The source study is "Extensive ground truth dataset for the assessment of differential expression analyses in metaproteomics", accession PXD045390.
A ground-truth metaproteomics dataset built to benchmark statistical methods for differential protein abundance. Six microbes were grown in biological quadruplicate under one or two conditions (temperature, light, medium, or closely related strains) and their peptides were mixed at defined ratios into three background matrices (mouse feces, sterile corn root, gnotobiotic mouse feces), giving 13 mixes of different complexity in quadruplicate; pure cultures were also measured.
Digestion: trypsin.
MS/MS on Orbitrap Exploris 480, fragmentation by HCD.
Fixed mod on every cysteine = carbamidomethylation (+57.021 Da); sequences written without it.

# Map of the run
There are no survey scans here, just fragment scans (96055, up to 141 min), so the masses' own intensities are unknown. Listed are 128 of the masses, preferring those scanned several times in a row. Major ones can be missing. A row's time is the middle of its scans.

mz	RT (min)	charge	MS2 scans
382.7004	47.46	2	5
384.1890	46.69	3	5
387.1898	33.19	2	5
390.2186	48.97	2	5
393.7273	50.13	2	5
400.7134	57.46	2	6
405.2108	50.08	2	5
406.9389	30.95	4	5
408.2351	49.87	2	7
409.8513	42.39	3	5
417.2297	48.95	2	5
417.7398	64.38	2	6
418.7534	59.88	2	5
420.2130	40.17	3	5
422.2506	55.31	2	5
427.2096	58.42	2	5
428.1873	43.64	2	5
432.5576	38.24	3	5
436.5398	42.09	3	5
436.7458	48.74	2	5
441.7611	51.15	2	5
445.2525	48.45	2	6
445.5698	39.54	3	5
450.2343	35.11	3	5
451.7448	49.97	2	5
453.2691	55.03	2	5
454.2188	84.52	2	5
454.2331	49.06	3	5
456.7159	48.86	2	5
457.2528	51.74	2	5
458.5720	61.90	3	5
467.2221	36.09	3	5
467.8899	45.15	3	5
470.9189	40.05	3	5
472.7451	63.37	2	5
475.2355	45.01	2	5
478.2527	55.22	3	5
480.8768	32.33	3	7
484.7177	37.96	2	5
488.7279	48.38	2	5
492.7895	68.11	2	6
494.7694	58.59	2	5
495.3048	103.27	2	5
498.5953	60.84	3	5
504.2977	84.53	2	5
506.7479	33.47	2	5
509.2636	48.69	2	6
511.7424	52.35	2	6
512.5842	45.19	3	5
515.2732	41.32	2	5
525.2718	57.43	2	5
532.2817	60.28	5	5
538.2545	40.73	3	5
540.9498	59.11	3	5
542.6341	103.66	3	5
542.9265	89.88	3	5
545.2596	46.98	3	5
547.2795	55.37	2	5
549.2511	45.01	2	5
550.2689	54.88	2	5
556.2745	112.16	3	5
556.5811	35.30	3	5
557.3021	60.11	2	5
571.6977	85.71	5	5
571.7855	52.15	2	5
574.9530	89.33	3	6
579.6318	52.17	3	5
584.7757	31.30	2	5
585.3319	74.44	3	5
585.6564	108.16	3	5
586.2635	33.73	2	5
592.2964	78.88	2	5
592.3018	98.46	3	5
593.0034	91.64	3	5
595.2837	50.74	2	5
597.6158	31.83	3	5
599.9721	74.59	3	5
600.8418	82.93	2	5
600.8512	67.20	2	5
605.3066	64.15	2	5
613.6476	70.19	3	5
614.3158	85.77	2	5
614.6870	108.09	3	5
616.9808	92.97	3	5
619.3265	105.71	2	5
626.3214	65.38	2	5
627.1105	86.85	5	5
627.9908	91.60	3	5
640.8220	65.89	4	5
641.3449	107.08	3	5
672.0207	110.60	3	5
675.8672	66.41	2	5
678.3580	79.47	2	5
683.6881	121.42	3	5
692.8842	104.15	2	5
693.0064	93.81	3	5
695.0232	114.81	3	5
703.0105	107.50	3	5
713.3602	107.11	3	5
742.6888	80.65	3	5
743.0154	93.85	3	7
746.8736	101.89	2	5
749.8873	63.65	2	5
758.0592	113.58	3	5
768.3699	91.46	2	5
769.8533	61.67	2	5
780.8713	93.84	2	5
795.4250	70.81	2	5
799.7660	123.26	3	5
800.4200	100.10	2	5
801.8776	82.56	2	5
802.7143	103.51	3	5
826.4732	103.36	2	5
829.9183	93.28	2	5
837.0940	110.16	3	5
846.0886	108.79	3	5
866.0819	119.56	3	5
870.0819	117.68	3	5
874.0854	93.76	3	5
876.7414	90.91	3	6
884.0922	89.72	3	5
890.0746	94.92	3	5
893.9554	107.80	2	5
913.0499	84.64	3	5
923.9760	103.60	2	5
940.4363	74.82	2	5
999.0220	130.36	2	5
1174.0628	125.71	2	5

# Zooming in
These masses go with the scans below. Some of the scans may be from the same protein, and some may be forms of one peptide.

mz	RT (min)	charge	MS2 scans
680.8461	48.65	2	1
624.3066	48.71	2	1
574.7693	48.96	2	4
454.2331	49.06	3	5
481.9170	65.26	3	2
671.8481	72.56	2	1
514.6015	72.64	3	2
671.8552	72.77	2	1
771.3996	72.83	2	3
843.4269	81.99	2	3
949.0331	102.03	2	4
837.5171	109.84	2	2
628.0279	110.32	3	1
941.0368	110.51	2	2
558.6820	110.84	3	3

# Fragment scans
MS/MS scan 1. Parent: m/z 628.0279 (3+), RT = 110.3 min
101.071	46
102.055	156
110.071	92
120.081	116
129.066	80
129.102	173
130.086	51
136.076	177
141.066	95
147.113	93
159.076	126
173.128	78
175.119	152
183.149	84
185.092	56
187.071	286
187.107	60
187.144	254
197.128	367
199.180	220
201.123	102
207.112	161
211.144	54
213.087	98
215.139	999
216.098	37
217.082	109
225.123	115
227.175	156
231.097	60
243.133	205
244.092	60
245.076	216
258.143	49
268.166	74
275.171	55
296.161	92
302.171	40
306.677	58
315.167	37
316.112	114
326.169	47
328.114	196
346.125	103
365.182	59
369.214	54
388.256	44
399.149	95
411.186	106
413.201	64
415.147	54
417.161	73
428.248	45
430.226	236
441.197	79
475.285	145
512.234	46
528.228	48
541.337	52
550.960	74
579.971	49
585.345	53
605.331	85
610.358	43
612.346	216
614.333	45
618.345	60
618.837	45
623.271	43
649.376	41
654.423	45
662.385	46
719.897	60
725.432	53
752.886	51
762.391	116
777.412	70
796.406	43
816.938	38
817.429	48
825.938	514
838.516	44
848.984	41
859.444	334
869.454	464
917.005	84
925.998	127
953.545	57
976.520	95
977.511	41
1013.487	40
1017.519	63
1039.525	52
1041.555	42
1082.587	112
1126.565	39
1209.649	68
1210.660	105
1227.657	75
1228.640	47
Fragment assignments:
175.119 → y1 +R
762.391 → y7
859.444 → y8 +P
430.226 → y8^2+
1017.519 → y10 +GT
1227.657 → y12 +PL
614.333 → y12^2+
227.175 → b2 +II
654.423 → b7
1209.649 → y12-18
605.331 → y12-18^2+
199.180 → a2
1210.660 → y12-18 isotope
Proposed peptide: IIISAGVPLGTPGATNMIR at M+1 70%
Protein: Pyruvate kinase (ttuE, Q1MBY2, Rhizobium johnstonii), if the peptide is right

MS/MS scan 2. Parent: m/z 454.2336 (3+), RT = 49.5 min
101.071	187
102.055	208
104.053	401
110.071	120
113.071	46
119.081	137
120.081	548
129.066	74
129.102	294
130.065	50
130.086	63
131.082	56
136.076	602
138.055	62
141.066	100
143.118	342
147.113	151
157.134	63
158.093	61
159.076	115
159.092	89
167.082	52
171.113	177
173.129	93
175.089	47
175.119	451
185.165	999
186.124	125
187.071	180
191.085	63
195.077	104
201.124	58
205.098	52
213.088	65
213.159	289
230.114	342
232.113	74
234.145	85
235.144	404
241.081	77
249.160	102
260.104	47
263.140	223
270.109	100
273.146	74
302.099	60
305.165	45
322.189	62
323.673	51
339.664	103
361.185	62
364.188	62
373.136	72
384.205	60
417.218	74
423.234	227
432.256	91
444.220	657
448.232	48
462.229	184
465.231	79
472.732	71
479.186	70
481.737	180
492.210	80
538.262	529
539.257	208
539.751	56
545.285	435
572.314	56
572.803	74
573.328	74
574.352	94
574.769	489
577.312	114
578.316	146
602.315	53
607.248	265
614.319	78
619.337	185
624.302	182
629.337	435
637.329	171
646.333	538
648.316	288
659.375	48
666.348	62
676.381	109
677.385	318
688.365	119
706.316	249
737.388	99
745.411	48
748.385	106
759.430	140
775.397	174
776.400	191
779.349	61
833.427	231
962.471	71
Fragment assignments:
175.119 → y1 +R
444.220 → y4 +PGD
572.314 → y5 +K
629.337 → y6 +G
776.400 → y7 +F
833.427 → y8 +G
417.218 → y8^2+
962.471 → y9 +E
481.737 → y9^2+
539.257 → y10^2+ +D
574.769 → y11^2+ +A
624.302 → y12^2+ +V
213.159 → b2 +IV
158.093 → y1-17
472.732 → y9-18^2+
185.165 → a2
448.232 → parent-18^3+
270.109 → PGD internal
302.099 → DEG internal
373.136 → ADEG internal
102.055 → Imm-E
120.081 → Imm-F
Proposed peptide: IVADEGFGKPGDR 99%
Protein: Pyruvate kinase (ttuE, Q1MBY2, Rhizobium johnstonii)

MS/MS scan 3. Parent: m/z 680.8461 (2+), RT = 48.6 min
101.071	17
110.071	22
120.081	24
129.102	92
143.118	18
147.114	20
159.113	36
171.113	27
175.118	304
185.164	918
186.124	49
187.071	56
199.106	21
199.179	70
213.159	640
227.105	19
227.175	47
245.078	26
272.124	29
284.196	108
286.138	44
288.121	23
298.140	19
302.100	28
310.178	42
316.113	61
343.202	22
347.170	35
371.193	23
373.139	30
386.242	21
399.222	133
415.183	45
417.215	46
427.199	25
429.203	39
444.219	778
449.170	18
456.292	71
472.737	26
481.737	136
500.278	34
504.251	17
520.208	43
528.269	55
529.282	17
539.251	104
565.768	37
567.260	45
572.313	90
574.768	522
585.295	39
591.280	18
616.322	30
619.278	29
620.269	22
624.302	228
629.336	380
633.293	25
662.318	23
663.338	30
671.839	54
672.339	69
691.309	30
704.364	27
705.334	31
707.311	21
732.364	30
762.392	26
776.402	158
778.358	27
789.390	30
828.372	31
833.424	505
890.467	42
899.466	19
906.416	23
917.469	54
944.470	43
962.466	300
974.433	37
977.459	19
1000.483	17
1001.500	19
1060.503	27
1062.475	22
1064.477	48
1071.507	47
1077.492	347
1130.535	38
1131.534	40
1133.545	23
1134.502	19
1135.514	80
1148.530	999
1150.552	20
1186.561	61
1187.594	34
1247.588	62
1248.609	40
The same neutral mass as scan 2, at another charge. The peaks in common include that scan's y7, y8, y8^2+, y9, y9^2+, y10^2+, y11^2+ and y12^2+.
Fragment assignments:
175.118 → y1 +R
347.170 → y3 +GD
444.219 → y4 +P
572.313 → y5 +K
629.336 → y6 +G
776.402 → y7 +F
833.424 → y8 +G
417.215 → y8^2+
962.466 → y9 +E
481.737 → y9^2+
1077.492 → y10 +D
539.251 → y10^2+
1148.530 → y11 +A
574.768 → y11^2+
1247.588 → y12 +V
624.302 → y12^2+
213.159 → b2 +IV
284.196 → b3 +A
399.222 → b4 +D
528.269 → b5 +E
917.469 → b9
1186.561 → b12 +PGD
565.768 → y11-18^2+
899.466 → b9-18
185.164 → a2
671.839 → parent-18^2+
143.118 → VA-28 internal
171.113 → VA internal
186.124 → GK internal
187.071 → AD internal
245.078 → DE internal
286.138 → VAD internal
302.100 → DEG internal
316.113 → ADE internal
415.183 → VADE internal
120.081 → Imm-F
672.339 → parent-18^2+ isotope
Proposed peptide: IVADEGFGKPGDR 99%
Protein: Pyruvate kinase (ttuE, Q1MBY2, Rhizobium johnstonii)

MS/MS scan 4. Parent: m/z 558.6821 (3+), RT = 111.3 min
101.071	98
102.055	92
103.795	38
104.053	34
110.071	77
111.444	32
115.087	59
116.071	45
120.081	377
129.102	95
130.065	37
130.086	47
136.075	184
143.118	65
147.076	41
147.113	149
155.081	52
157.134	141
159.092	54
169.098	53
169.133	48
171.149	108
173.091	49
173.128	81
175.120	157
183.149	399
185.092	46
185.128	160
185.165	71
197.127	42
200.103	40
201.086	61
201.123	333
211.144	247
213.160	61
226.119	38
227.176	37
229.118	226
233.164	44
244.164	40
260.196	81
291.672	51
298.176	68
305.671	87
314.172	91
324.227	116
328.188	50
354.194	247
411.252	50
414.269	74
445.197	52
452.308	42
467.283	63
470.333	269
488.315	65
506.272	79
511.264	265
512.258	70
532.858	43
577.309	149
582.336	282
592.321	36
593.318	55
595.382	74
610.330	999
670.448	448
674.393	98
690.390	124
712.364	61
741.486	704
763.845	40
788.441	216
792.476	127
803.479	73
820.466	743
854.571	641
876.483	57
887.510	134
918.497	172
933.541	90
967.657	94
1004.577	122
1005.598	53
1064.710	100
Fragment assignments:
147.113 → y1 +K
260.196 → y2 +I
470.333 → y4 +PI
670.448 → y6 +LS
741.486 → y7 +A
854.571 → y8 +L
967.657 → y9 +I
1064.710 → y10 +P
532.858 → y10^2+
511.264 → b4
610.330 → b5 +V
305.671 → b5^2+
354.194 → b6^2+ +P
820.466 → b7 +I
933.541 → b8 +L
467.283 → b8^2+
1004.577 → b9 +A
129.102 → y1-18
130.086 → y1-17
592.321 → b5-18
102.055 → a1
582.336 → a5
792.476 → a7
157.134 → LA-28 internal
169.133 → VP-28 internal
173.128 → LS-28 internal
183.149 → PI-28 internal
185.092 → SP internal
185.128 → LA internal
197.127 → VP internal
201.123 → LS internal
211.144 → PI internal
226.119 → PQ internal
227.176 → IL internal
298.176 → LSP internal
324.227 → PIL internal
595.382 → PILALS internal
101.071 → Imm-Q
Proposed peptide: ERPQVPILALSPIIK 99%
Protein: Pyruvate kinase (ttuE, Q1MBY2, Rhizobium johnstonii)
Looks chimeric with: DLVNWTLVR (2+), giving y1 175.120, b2 229.118, b3 328.188, y4 488.315, y5 674.393, y6 788.441, y7 887.510

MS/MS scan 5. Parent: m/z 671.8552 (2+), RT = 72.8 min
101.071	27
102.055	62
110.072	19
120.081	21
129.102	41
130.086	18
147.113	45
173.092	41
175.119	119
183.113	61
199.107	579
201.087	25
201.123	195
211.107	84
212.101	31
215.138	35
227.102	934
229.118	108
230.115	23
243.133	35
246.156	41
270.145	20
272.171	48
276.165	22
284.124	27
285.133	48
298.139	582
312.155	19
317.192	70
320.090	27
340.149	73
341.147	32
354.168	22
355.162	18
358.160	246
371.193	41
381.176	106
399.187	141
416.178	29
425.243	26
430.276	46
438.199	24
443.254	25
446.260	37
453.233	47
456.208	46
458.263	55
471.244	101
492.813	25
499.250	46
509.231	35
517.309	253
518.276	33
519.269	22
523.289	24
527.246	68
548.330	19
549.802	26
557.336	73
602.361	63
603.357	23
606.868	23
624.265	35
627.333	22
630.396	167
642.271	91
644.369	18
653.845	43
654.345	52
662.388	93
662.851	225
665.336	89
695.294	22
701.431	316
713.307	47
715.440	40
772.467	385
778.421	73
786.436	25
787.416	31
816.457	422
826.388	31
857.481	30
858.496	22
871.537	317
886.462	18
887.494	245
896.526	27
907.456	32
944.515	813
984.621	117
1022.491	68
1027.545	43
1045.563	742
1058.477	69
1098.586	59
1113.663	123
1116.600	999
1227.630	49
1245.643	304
Fragment assignments:
175.119 → y1 +R
246.156 → y2 +A
317.192 → y3 +A
430.276 → y4 +L
517.309 → y5 +S
630.396 → y6 +I
701.431 → y7 +A
816.457 → y8 +D
887.494 → y9 +A
944.515 → y10 +G
1045.563 → y11 +T
523.289 → y11^2+
1116.600 → y12 +A
1245.643 → y13 +E
227.102 → b2 +PE
298.139 → b3 +A
399.187 → b4 +T
456.208 → b5 +G
527.246 → b6 +A
642.271 → b7 +D
713.307 → b8 +A
826.388 → b9 +I
1027.545 → y11-18
1098.586 → y12-18
549.802 → y12-18^2+
1227.630 → y13-18
381.176 → b4-18
438.199 → b5-18
509.231 → b6-18
624.265 → b7-18
695.294 → b8-18
199.107 → a2
270.145 → a3
371.193 → a4
499.250 → a6
662.851 → parent-18^2+
173.092 → AT internal
183.113 → IS-18 internal
201.087 → EA internal
201.123 → IS internal
212.101 → ATG-18 internal
230.115 → ATG internal
102.055 → Imm-E
Proposed peptide: PEATGADAISLAAR 99%
Protein: Pyruvate kinase (ttuE, Q1MBY2, Rhizobium johnstonii)

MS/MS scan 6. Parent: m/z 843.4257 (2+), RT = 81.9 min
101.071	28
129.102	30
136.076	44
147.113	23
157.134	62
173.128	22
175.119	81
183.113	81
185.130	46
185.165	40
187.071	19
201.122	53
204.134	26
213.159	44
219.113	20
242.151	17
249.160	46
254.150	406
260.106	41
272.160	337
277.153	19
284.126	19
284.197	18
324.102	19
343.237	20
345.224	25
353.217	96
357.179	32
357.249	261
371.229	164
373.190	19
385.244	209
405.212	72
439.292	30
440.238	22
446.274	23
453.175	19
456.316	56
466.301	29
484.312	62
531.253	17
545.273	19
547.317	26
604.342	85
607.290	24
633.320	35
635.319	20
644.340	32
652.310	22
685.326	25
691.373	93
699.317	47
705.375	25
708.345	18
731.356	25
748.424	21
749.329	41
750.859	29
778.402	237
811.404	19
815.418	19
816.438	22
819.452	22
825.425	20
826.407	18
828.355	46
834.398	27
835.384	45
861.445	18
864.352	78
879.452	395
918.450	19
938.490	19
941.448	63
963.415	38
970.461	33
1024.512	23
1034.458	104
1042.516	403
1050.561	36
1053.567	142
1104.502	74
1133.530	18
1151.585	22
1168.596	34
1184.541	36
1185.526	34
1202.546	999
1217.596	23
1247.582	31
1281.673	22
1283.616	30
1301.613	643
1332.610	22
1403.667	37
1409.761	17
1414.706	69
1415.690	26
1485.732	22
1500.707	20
Fragment assignments:
175.119 → y1 +R
345.224 → y3 +GL
446.274 → y4 +T
547.317 → y5 +T
604.342 → y6 +G
691.373 → y7 +S
778.402 → y8 +S
879.452 → y9 +T
1042.516 → y10 +Y
1202.546 → y11 +C
1301.613 → y12 +V
1414.706 → y13 +I
1485.732 → y14 +A
201.122 → b2 +LS
272.160 → b3 +A
385.244 → b4 +I
484.312 → b5 +V
644.340 → b6 +C
861.445 → y9-18
1024.512 → y10-18
1184.541 → y11-18
1185.526 → y11-17
183.113 → b2-18
254.150 → b3-18
466.301 → b5-18
173.128 → a2
357.249 → a4
456.316 → a5
157.134 → AI-28 internal
185.130 → AI internal
185.165 → IV-28 internal
213.159 → IV internal
260.106 → VC internal
284.197 → AIV internal
324.102 → CY internal
371.229 → SAIV internal
373.190 → IVC internal
136.076 → Imm-Y
Proposed peptide: LSAIVCYTSSGTTGLR 99%
Protein: Pyruvate kinase (ttuE, Q1MBY2, Rhizobium johnstonii)
Looks chimeric with: WPADLYLEGSDQHR (2+), giving y3 440.238, y6 699.317, y7 828.355, y8 941.448, y9 1104.502, y10 1217.596, y11 1332.610, y13 1500.707

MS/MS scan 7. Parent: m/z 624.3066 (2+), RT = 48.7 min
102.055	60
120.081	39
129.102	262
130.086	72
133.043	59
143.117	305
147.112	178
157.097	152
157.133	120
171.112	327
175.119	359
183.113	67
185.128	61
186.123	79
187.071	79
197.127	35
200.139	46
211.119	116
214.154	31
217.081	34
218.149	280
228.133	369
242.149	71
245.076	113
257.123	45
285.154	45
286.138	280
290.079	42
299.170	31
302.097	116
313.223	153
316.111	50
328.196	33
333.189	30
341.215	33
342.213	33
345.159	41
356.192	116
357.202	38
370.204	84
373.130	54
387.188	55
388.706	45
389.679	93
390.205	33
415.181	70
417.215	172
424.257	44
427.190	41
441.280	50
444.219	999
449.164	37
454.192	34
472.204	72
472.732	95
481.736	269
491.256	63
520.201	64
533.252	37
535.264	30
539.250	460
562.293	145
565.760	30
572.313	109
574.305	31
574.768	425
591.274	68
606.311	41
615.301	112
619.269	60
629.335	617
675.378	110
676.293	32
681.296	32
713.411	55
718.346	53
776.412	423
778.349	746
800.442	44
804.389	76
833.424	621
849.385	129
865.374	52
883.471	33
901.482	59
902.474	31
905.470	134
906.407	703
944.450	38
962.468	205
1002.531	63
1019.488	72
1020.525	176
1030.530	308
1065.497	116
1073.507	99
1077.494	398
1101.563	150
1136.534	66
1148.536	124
Relative to scan 3, the neutral mass is about 113.08 Da lighter. Shared peaks include that scan's y8, y8^2+, y9, y9^2+, y10, y10^2+, y11 and y11^2+. Moved by the same mass: that scan's b3 to 171.112 (b2 here), b4 to 286.138 (b3 here), b5 to 415.181 (b4 here), b9 to 804.389 (b8 here).
Fragment assignments:
175.119 → y1 +R
444.219 → y4 +PGD
572.313 → y5 +K
629.335 → y6 +G
776.412 → y7 +F
388.706 → y7^2+
833.424 → y8 +G
417.215 → y8^2+
962.468 → y9 +E
481.736 → y9^2+
1077.494 → y10 +D
539.250 → y10^2+
1148.536 → y11 +A
574.768 → y11^2+
171.112 → b2 +VA
286.138 → b3 +D
415.181 → b4 +E
472.204 → b5 +G
619.269 → b6 +F
676.293 → b7 +G
804.389 → b8 +K
427.190 → y4-17
944.450 → y9-18
472.732 → y9-18^2+
565.760 → y11-18^2+
454.192 → b5-18
143.117 → a2
387.188 → a4
591.274 → a6
615.301 → parent-18^2+
186.123 → GK internal
187.071 → AD internal
217.081 → DE-28 internal
245.076 → DE internal
302.097 → DEG internal
316.111 → ADE internal
333.189 → FGK internal
449.164 → DEGF internal
102.055 → Imm-E
120.081 → Imm-F
Proposed peptide: VADEGFGKPGDR 99%
Protein: Pyruvate kinase (ttuE, Q1MBY2, Rhizobium johnstonii)

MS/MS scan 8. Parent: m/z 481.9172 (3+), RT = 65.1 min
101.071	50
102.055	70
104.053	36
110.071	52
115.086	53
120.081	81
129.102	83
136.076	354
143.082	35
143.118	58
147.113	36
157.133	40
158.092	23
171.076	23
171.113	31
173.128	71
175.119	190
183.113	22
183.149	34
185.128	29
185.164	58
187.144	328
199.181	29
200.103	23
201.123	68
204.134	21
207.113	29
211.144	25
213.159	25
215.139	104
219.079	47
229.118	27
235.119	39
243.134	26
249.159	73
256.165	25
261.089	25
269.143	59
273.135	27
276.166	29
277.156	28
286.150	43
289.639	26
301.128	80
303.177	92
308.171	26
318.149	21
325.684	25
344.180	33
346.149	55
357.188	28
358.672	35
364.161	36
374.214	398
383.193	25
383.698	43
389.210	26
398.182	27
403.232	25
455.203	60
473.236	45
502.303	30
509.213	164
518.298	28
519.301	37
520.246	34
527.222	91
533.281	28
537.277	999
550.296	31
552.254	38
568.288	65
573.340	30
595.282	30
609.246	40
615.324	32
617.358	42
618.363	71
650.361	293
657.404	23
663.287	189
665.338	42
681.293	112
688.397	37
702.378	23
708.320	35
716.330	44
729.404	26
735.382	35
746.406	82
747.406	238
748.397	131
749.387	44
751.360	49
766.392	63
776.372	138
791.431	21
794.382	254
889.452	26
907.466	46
Fragment assignments:
175.119 → y1 +R
303.177 → y2 +Q
374.214 → y3 +A
537.277 → y4 +Y
269.143 → y4^2+
650.361 → y5 +I
325.684 → y5^2+
364.161 → b3 +EPH
527.222 → b4 +Y
681.293 → b6 +PG
794.382 → b7 +I
907.466 → b8 +I
158.092 → y1-17
286.150 → y2-17
357.188 → y3-17
520.246 → y4-17
346.149 → b3-18
509.213 → b4-18
663.287 → b6-18
776.372 → b7-18
889.452 → b8-18
102.055 → a1
766.392 → a7
143.118 → GI-28 internal
171.113 → GI internal
200.103 → AQ internal
235.119 → PH internal
249.159 → IY-28 internal
273.135 → HY-28 internal
277.156 → IY internal
301.128 → HY internal
398.182 → PHY internal
455.203 → HYPG internal
552.254 → PHYPG internal
665.338 → PHYPGI internal
101.071 → Imm-Q
110.071 → Imm-H
136.076 → Imm-Y
Proposed peptide: EPHYPGIIYAQR 99%
Protein: Pyruvate kinase (ttuE, Q1MBY2, Rhizobium johnstonii)

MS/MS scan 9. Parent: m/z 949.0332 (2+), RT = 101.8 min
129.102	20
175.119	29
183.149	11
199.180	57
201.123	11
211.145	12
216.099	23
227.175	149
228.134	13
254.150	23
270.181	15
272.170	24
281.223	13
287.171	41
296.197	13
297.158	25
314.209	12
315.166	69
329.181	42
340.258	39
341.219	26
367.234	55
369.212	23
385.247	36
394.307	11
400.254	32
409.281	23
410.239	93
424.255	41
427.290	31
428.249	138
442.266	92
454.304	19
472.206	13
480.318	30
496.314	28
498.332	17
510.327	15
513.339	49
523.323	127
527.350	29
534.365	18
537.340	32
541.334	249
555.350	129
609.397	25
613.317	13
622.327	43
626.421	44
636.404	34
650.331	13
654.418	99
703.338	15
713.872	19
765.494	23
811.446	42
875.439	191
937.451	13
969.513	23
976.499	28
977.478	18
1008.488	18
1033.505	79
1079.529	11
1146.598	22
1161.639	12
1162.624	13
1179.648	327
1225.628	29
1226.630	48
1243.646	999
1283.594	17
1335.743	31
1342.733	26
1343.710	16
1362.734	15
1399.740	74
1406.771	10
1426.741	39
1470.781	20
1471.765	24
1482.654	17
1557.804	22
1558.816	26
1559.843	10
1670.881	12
Fragment assignments:
175.119 → y1 +R
650.331 → y5
875.439 → y8 +PGA
976.499 → y9 +T
1033.505 → y10 +G
1146.598 → y11 +L
1243.646 → y12 +P
622.327 → y12^2+
1342.733 → y13 +V
1399.740 → y14 +G
1470.781 → y15 +A
1557.804 → y16 +S
1670.881 → y17 +I
227.175 → b2 +II
340.258 → b3 +I
427.290 → b4 +S
498.332 → b5 +A
555.350 → b6 +G
654.418 → b7 +V
811.446 → y8-64
969.513 → y10-64
1179.648 → y12-64
1225.628 → y12-18
1226.630 → y12-17
613.317 → y12-18^2+
1335.743 → y14-64
1406.771 → y15-64
409.281 → b4-18
480.318 → b5-18
537.340 → b6-18
636.404 → b7-18
199.180 → a2
626.421 → a7
183.149 → PL-28 internal
201.123 → IS internal
211.145 → PL internal
216.099 → TN internal
228.134 → AGV internal
254.150 → GVP internal
296.197 → IIS-18 internal
314.209 → IIS internal
315.166 → SAGV internal
329.181 → ISAG internal
367.234 → GVPL internal
369.212 → PLGT internal
385.247 → IISA internal
1558.816 → y16 isotope
Proposed peptide: IIISAGVPLGTPGATNM(+15.99)IR 99%
Protein: Pyruvate kinase (ttuE, Q1MBY2, Rhizobium johnstonii)

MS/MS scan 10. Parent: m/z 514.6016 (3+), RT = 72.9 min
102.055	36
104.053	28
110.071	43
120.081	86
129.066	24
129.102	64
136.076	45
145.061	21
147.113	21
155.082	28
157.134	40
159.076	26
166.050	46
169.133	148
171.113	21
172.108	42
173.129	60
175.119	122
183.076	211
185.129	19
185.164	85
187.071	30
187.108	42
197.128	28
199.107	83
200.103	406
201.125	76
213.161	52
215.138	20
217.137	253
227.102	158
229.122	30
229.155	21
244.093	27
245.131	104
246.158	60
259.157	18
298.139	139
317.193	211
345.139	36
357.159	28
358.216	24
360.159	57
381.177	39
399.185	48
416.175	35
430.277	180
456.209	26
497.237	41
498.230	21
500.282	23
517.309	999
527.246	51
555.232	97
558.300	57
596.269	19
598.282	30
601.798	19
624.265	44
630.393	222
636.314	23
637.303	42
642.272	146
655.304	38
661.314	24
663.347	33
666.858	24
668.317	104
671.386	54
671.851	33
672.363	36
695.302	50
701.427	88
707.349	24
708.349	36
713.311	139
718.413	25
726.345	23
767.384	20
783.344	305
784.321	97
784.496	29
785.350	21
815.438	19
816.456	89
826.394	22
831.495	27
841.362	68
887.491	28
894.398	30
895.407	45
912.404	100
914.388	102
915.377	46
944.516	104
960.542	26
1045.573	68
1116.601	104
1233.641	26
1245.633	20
Against scan 5, this peptide measures about 199.09 Da heavier. Recurring here: scan 5's y5, y6, y7, y8, y9, y10, y12 and y13. Moved by the same mass: scan 5's b3 to 497.237 (b5 here), b4 to 598.282 (b6 here), b5 to 655.304 (b7 here), b6 to 726.345 (b8 here), b7 to 841.362 (b9 here).
Fragment assignments:
175.119 → y1 +R
246.158 → y2 +A
317.193 → y3 +A
430.277 → y4 +L
517.309 → y5 +S
259.157 → y5^2+
630.393 → y6 +I
701.427 → y7 +A
816.456 → y8 +D
887.491 → y9 +A
944.516 → y10 +G
1116.601 → y12 +AT
1245.633 → y13 +E
671.851 → y14^2+ +P
200.103 → b2 +AQ
497.237 → b5 +PEA
598.282 → b6 +T
655.304 → b7 +G
726.345 → b8 +A
841.362 → b9 +D
912.404 → b10 +A
500.282 → y5-17
183.076 → b2-17
894.398 → b10-18
172.108 → a2
129.066 → GA internal
157.134 → AI-28 internal
159.076 → TG internal
173.129 → IS-28 internal
185.129 → AI internal
187.071 → AD internal
199.107 → PE-28 internal
201.125 → IS internal
227.102 → PE internal
244.093 → GAD internal
298.139 → PEA internal
345.139 → TGAD internal
399.185 → PEAT internal
456.209 → PEATG internal
527.246 → PEATGA internal
102.055 → Imm-E
Proposed peptide: AQPEATGADAISLAAR 99%
Protein: Pyruvate kinase (ttuE, Q1MBY2, Rhizobium johnstonii)
Looks chimeric with: LMDIGCYR (2+), giving b2 245.131, b3 360.159, y4 555.232, y5 668.317, y6 783.344, y7 914.388

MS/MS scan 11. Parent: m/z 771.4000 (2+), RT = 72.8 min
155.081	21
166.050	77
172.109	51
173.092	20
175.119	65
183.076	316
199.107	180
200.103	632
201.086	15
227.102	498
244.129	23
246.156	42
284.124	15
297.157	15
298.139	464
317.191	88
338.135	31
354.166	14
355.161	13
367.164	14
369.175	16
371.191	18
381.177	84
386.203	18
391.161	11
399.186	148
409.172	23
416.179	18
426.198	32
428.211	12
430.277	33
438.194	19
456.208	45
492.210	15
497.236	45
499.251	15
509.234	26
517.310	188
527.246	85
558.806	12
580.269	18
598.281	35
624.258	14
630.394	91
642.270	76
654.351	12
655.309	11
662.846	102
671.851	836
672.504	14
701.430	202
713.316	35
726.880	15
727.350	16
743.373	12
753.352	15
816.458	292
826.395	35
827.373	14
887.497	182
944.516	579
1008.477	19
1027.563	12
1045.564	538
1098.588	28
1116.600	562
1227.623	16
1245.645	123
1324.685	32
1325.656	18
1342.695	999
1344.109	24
Same neutral mass as scan 10, in a different charge state and at about the same time. The peaks in common include scan 10's y6, y7, y8, y9, y10, y12, y13 and y14^2+.
Fragment assignments:
175.119 → y1 +R
246.156 → y2 +A
317.191 → y3 +A
430.277 → y4 +L
517.310 → y5 +S
630.394 → y6 +I
701.430 → y7 +A
816.458 → y8 +D
887.497 → y9 +A
944.516 → y10 +G
1045.564 → y11 +T
1116.600 → y12 +A
558.806 → y12^2+
1245.645 → y13 +E
1342.695 → y14 +P
671.851 → y14^2+
200.103 → b2 +AQ
297.157 → b3 +P
426.198 → b4 +E
497.236 → b5 +A
598.281 → b6 +T
655.309 → b7 +G
1098.588 → y12-18
1227.623 → y13-18
1324.685 → y14-18
662.846 → y14-18^2+
726.880 → y15-18^2+
183.076 → b2-17
409.172 → b4-17
580.269 → b6-18
172.109 → a2
155.081 → AT-18 internal
173.092 → AT internal
199.107 → PE-28 internal
201.086 → EA internal
227.102 → PE internal
298.139 → PEA internal
355.161 → QPE internal
371.191 → ADAI internal
399.186 → PEAT internal
456.208 → PEATG internal
527.246 → PEATGA internal
Proposed peptide: AQPEATGADAISLAAR 99%
Protein: Pyruvate kinase (ttuE, Q1MBY2, Rhizobium johnstonii)

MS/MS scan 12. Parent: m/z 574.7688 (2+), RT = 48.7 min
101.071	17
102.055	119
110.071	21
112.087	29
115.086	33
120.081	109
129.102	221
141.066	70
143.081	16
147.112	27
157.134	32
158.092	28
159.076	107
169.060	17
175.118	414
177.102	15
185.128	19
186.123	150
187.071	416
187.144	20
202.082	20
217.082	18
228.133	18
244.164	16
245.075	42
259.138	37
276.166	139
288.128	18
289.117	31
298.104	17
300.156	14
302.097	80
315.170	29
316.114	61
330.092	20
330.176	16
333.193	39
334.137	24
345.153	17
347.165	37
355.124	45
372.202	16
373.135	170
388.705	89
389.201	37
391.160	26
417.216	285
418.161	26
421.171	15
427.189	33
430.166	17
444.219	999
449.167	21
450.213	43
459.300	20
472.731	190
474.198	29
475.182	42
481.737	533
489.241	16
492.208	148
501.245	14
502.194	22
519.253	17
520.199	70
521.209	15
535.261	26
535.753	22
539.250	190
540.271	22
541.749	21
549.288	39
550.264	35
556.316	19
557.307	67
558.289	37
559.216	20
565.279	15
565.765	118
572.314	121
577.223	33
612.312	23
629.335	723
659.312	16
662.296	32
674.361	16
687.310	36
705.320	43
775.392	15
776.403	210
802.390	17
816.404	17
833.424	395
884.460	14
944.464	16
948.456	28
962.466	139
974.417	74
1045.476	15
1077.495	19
Relative to scan 7, the neutral mass is about 99.08 Da lighter. Recurring here: scan 7's y7, y7^2+, y8, y8^2+, y9, y9^2+, y10 and y10^2+. Moved by the same mass: that scan's b4 to 316.114 (b3 here), b5 to 373.135 (b4 here), b6 to 520.199 (b5 here), b7 to 577.223 (b6 here), b8 to 705.320 (b7 here).
Fragment assignments:
175.118 → y1 +R
347.165 → y3 +GD
444.219 → y4 +P
572.314 → y5 +K
629.335 → y6 +G
315.170 → y6^2+
776.403 → y7 +F
388.705 → y7^2+
833.424 → y8 +G
417.216 → y8^2+
962.466 → y9 +E
481.737 → y9^2+
1077.495 → y10 +D
539.250 → y10^2+
187.071 → b2 +AD
316.114 → b3 +E
373.135 → b4 +G
520.199 → b5 +F
577.223 → b6 +G
705.320 → b7 +K
974.417 → b10 +PGD
158.092 → y1-17
427.189 → y4-17
612.312 → y6-17
816.404 → y8-17
944.464 → y9-18
472.731 → y9-18^2+
169.060 → b2-18
298.104 → b3-18
355.124 → b4-18
502.194 → b5-18
559.216 → b6-18
687.310 → b7-18
159.076 → a2
492.208 → a5
565.765 → parent-18^2+
186.123 → GK internal
217.082 → DE-28 internal
245.075 → DE internal
302.097 → DEG internal
333.193 → FGK internal
334.137 → EGF internal
391.160 → EGFG internal
449.167 → DEGF internal
102.055 → Imm-E
112.087 → Imm-R-17
120.081 → Imm-F
Proposed peptide: ADEGFGKPGDR 99%
Protein: Pyruvate kinase (ttuE, Q1MBY2, Rhizobium johnstonii)

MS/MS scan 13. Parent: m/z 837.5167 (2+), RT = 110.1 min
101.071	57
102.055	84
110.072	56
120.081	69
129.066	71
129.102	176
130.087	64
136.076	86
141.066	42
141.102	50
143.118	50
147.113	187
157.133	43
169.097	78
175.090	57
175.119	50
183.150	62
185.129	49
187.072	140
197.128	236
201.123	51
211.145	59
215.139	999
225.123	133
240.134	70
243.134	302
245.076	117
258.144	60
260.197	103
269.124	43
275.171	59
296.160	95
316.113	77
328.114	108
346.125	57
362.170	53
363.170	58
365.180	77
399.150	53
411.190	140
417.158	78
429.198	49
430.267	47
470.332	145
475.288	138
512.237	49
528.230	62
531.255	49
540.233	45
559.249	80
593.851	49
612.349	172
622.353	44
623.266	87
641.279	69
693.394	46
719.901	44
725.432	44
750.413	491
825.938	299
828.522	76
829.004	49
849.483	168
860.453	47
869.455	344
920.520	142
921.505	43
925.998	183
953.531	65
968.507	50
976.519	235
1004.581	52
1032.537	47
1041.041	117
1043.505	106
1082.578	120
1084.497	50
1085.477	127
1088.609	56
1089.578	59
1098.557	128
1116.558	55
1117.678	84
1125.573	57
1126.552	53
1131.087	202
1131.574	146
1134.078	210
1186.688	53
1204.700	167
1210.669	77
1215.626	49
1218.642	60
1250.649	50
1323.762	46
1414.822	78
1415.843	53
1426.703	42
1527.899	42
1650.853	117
The same neutral mass as scan 4, in a different charge state. Shared peaks include scan 4's b9, y1, y2 and y4.
Fragment assignments:
147.113 → y1 +K
260.197 → y2 +I
470.332 → y4 +PI
1004.581 → b9
1117.678 → b10 +L
1204.700 → b11 +S
1414.822 → b13 +PI
1527.899 → b14 +I
129.102 → y1-18
130.087 → y1-17
269.124 → b2-17
1186.688 → b11-18
593.851 → b11-18^2+
102.055 → a1
828.522 → parent-18^2+
829.004 → parent-17^2+
101.071 → Imm-Q
Proposed peptide: ERPQVPILALSPIIK 90%
Protein: Pyruvate kinase (ttuE, Q1MBY2, Rhizobium johnstonii)
Looks chimeric with: EIADETLSPDDLKEDLIHSLQK (3+), giving b2 243.134, y2 275.171, b4 429.198, y4 475.288, y5 612.349, y6 725.432, y8 953.531, y9 1082.578, y10 1210.669, y11 1323.762, y14 1650.853

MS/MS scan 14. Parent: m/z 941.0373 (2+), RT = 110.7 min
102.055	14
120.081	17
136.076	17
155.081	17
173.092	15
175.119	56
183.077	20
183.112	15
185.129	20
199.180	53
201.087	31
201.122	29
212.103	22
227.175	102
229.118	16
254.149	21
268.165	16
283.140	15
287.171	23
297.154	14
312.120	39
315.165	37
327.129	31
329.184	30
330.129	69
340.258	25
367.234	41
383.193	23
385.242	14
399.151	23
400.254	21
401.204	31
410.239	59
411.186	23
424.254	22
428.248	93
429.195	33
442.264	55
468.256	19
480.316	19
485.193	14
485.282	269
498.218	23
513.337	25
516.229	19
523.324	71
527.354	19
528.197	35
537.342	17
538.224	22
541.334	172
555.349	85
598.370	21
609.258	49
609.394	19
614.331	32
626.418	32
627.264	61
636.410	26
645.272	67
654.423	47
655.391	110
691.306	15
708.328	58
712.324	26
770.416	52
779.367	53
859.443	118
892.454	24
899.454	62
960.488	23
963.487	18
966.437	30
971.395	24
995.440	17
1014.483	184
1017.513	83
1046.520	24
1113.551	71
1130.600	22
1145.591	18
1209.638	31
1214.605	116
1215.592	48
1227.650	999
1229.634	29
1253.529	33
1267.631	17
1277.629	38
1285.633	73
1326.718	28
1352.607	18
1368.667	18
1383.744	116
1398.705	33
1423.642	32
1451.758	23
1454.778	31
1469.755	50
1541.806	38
Against scan 9, this peptide measures about 15.99 Da lighter. Recurring here: scan 9's b2, b3, b6, b7 and y1. Moved by the same mass: that scan's y8 to 859.443, y9 to 960.488, y10 to 1017.513, y11 to 1130.600, y12 to 1227.650.
Fragment assignments:
175.119 → y1 +R
859.443 → y8
960.488 → y9 +T
1017.513 → y10 +G
1130.600 → y11 +L
1227.650 → y12 +P
614.331 → y12^2+
1326.718 → y13 +V
1383.744 → y14 +G
1454.778 → y15 +A
1541.806 → y16 +S
227.175 → b2 +II
340.258 → b3 +I
555.349 → b6 +SAG
654.423 → b7 +V
1209.638 → y12-18
480.316 → b5-18
537.342 → b6-18
636.410 → b7-18
199.180 → a2
527.354 → a6
626.418 → a7
254.149 → GVP internal
268.165 → PLG internal
315.165 → SAGV internal
329.184 → ISAG internal
367.234 → GVPL internal
385.242 → IISA internal
Proposed peptide: IIISAGVPLGTPGATNMIR 99%
Protein: Pyruvate kinase (ttuE, Q1MBY2, Rhizobium johnstonii)
Looks chimeric with: EAEVSEPNDPNAVALATVDEDGLPNVR (3+), giving b2 201.087, b3 330.129, b4 429.195, y4 485.282, b5 516.229, y5 598.370, b6 645.272, y6 655.391, y7 770.416, y8 899.454, b9 971.395, y9 1014.483, y10 1113.551, y11 1214.605, b12 1253.529, y12 1285.633, y14 1469.755

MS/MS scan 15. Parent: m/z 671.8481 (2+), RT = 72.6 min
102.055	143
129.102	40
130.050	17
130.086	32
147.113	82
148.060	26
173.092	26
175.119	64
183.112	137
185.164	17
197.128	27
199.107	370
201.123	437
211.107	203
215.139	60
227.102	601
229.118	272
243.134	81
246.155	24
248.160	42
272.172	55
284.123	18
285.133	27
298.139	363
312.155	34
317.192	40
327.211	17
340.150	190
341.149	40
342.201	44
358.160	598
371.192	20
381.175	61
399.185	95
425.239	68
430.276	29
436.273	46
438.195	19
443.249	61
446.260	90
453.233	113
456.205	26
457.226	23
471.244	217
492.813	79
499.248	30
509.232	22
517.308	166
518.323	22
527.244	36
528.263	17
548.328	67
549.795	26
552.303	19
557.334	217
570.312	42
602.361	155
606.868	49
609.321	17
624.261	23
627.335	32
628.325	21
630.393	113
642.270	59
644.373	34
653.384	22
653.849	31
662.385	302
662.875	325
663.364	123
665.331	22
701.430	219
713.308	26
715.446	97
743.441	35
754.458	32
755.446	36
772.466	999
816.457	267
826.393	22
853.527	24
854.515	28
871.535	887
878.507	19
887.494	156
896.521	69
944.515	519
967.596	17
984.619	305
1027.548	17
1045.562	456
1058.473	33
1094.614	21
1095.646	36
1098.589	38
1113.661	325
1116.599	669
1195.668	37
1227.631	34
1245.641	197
Same precursor as scan 5 and at about the same time. Shared peaks include scan 5's y6, y7, y8, y9, y10, y11, y12 and y13.
Fragment assignments:
175.119 → y1 +R
246.155 → y2 +A
317.192 → y3 +A
430.276 → y4 +L
517.308 → y5 +S
630.393 → y6 +I
701.430 → y7 +A
816.457 → y8 +D
887.494 → y9 +A
944.515 → y10 +G
1045.562 → y11 +T
1116.599 → y12 +A
1245.641 → y13 +E
227.102 → b2 +PE
298.139 → b3 +A
399.185 → b4 +T
456.205 → b5 +G
527.244 → b6 +A
642.270 → b7 +D
713.308 → b8 +A
826.393 → b9 +I
1027.548 → y11-18
1098.589 → y12-18
549.795 → y12-18^2+
1227.631 → y13-18
381.175 → b4-18
438.195 → b5-18
509.232 → b6-18
624.261 → b7-18
199.107 → a2
371.192 → a4
499.248 → a6
102.055 → Imm-E
Proposed peptide: PEATGADAISLAAR 99%
Protein: Pyruvate kinase (ttuE, Q1MBY2, Rhizobium johnstonii)

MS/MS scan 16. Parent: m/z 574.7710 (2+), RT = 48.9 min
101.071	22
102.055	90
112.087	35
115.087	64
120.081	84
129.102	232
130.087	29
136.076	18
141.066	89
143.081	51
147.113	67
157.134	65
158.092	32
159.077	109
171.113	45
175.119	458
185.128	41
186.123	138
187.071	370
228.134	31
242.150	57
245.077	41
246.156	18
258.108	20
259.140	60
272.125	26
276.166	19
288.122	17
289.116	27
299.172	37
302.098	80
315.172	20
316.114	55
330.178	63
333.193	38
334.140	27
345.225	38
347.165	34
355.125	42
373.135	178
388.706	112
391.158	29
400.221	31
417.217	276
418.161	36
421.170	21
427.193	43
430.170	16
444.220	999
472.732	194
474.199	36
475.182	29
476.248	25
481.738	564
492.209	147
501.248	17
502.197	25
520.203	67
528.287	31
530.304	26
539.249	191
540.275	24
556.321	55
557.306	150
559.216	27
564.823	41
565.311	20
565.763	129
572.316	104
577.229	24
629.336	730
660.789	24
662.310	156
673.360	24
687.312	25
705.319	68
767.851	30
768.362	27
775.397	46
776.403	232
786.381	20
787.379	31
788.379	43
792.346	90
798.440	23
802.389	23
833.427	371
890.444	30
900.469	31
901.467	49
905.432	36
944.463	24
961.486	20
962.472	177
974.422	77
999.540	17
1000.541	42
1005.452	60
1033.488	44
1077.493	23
The same precursor as scan 12 and at about the same time. Recurring here: that scan's y7, y7^2+, y8, y8^2+, y9, y9^2+, y10 and y10^2+.
Fragment assignments:
175.119 → y1 +R
347.165 → y3 +GD
444.220 → y4 +P
572.316 → y5 +K
629.336 → y6 +G
315.172 → y6^2+
776.403 → y7 +F
388.706 → y7^2+
833.427 → y8 +G
417.217 → y8^2+
962.472 → y9 +E
481.738 → y9^2+
1077.493 → y10 +D
539.249 → y10^2+
187.071 → b2 +AD
316.114 → b3 +E
373.135 → b4 +G
520.203 → b5 +F
577.229 → b6 +G
705.319 → b7 +K
974.422 → b10 +PGD
158.092 → y1-17
427.193 → y4-17
944.463 → y9-18
472.732 → y9-18^2+
355.125 → b4-18
502.197 → b5-18
559.216 → b6-18
687.312 → b7-18
159.077 → a2
288.122 → a3
492.209 → a5
565.763 → parent-18^2+
186.123 → GK internal
245.077 → DE internal
302.098 → DEG internal
333.193 → FGK internal
334.140 → EGF internal
391.158 → EGFG internal
102.055 → Imm-E
112.087 → Imm-R-17
120.081 → Imm-F
Proposed peptide: ADEGFGKPGDR 99%
Protein: Pyruvate kinase (ttuE, Q1MBY2, Rhizobium johnstonii)

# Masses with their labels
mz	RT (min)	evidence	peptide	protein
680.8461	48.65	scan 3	IVADEGFGKPGDR	ttuE
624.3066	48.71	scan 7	VADEGFGKPGDR	ttuE
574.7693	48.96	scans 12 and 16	ADEGFGKPGDR	ttuE
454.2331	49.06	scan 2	IVADEGFGKPGDR	ttuE
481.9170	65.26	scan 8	EPHYPGIIYAQR	ttuE
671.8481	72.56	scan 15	PEATGADAISLAAR	ttuE
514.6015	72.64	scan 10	AQPEATGADAISLAAR	ttuE
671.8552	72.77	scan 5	PEATGADAISLAAR	ttuE
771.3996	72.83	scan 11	AQPEATGADAISLAAR	ttuE
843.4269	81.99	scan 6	LSAIVCYTSSGTTGLR	ttuE
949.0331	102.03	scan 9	IIISAGVPLGTPGATNM(+15.99)IR	ttuE
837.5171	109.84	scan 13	ERPQVPILALSPIIK	ttuE
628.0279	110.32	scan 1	IIISAGVPLGTPGATNMIR at M+1 (uncertain)	ttuE, if the peptide is right
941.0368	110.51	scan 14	IIISAGVPLGTPGATNMIR	ttuE
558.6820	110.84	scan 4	ERPQVPILALSPIIK	ttuE

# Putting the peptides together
- Scans 2, 3, 4, 5, 6, 7, 8, 9, 10, 11, 12, 13, 14, 15 and 16: 9 peptides of Pyruvate kinase (ttuE, Q1MBY2, Rhizobium johnstonii). These scans cover residues 336-363, 371-386, 390-404 and 436-467 of its 479 residues. Scan 1 may belong here too.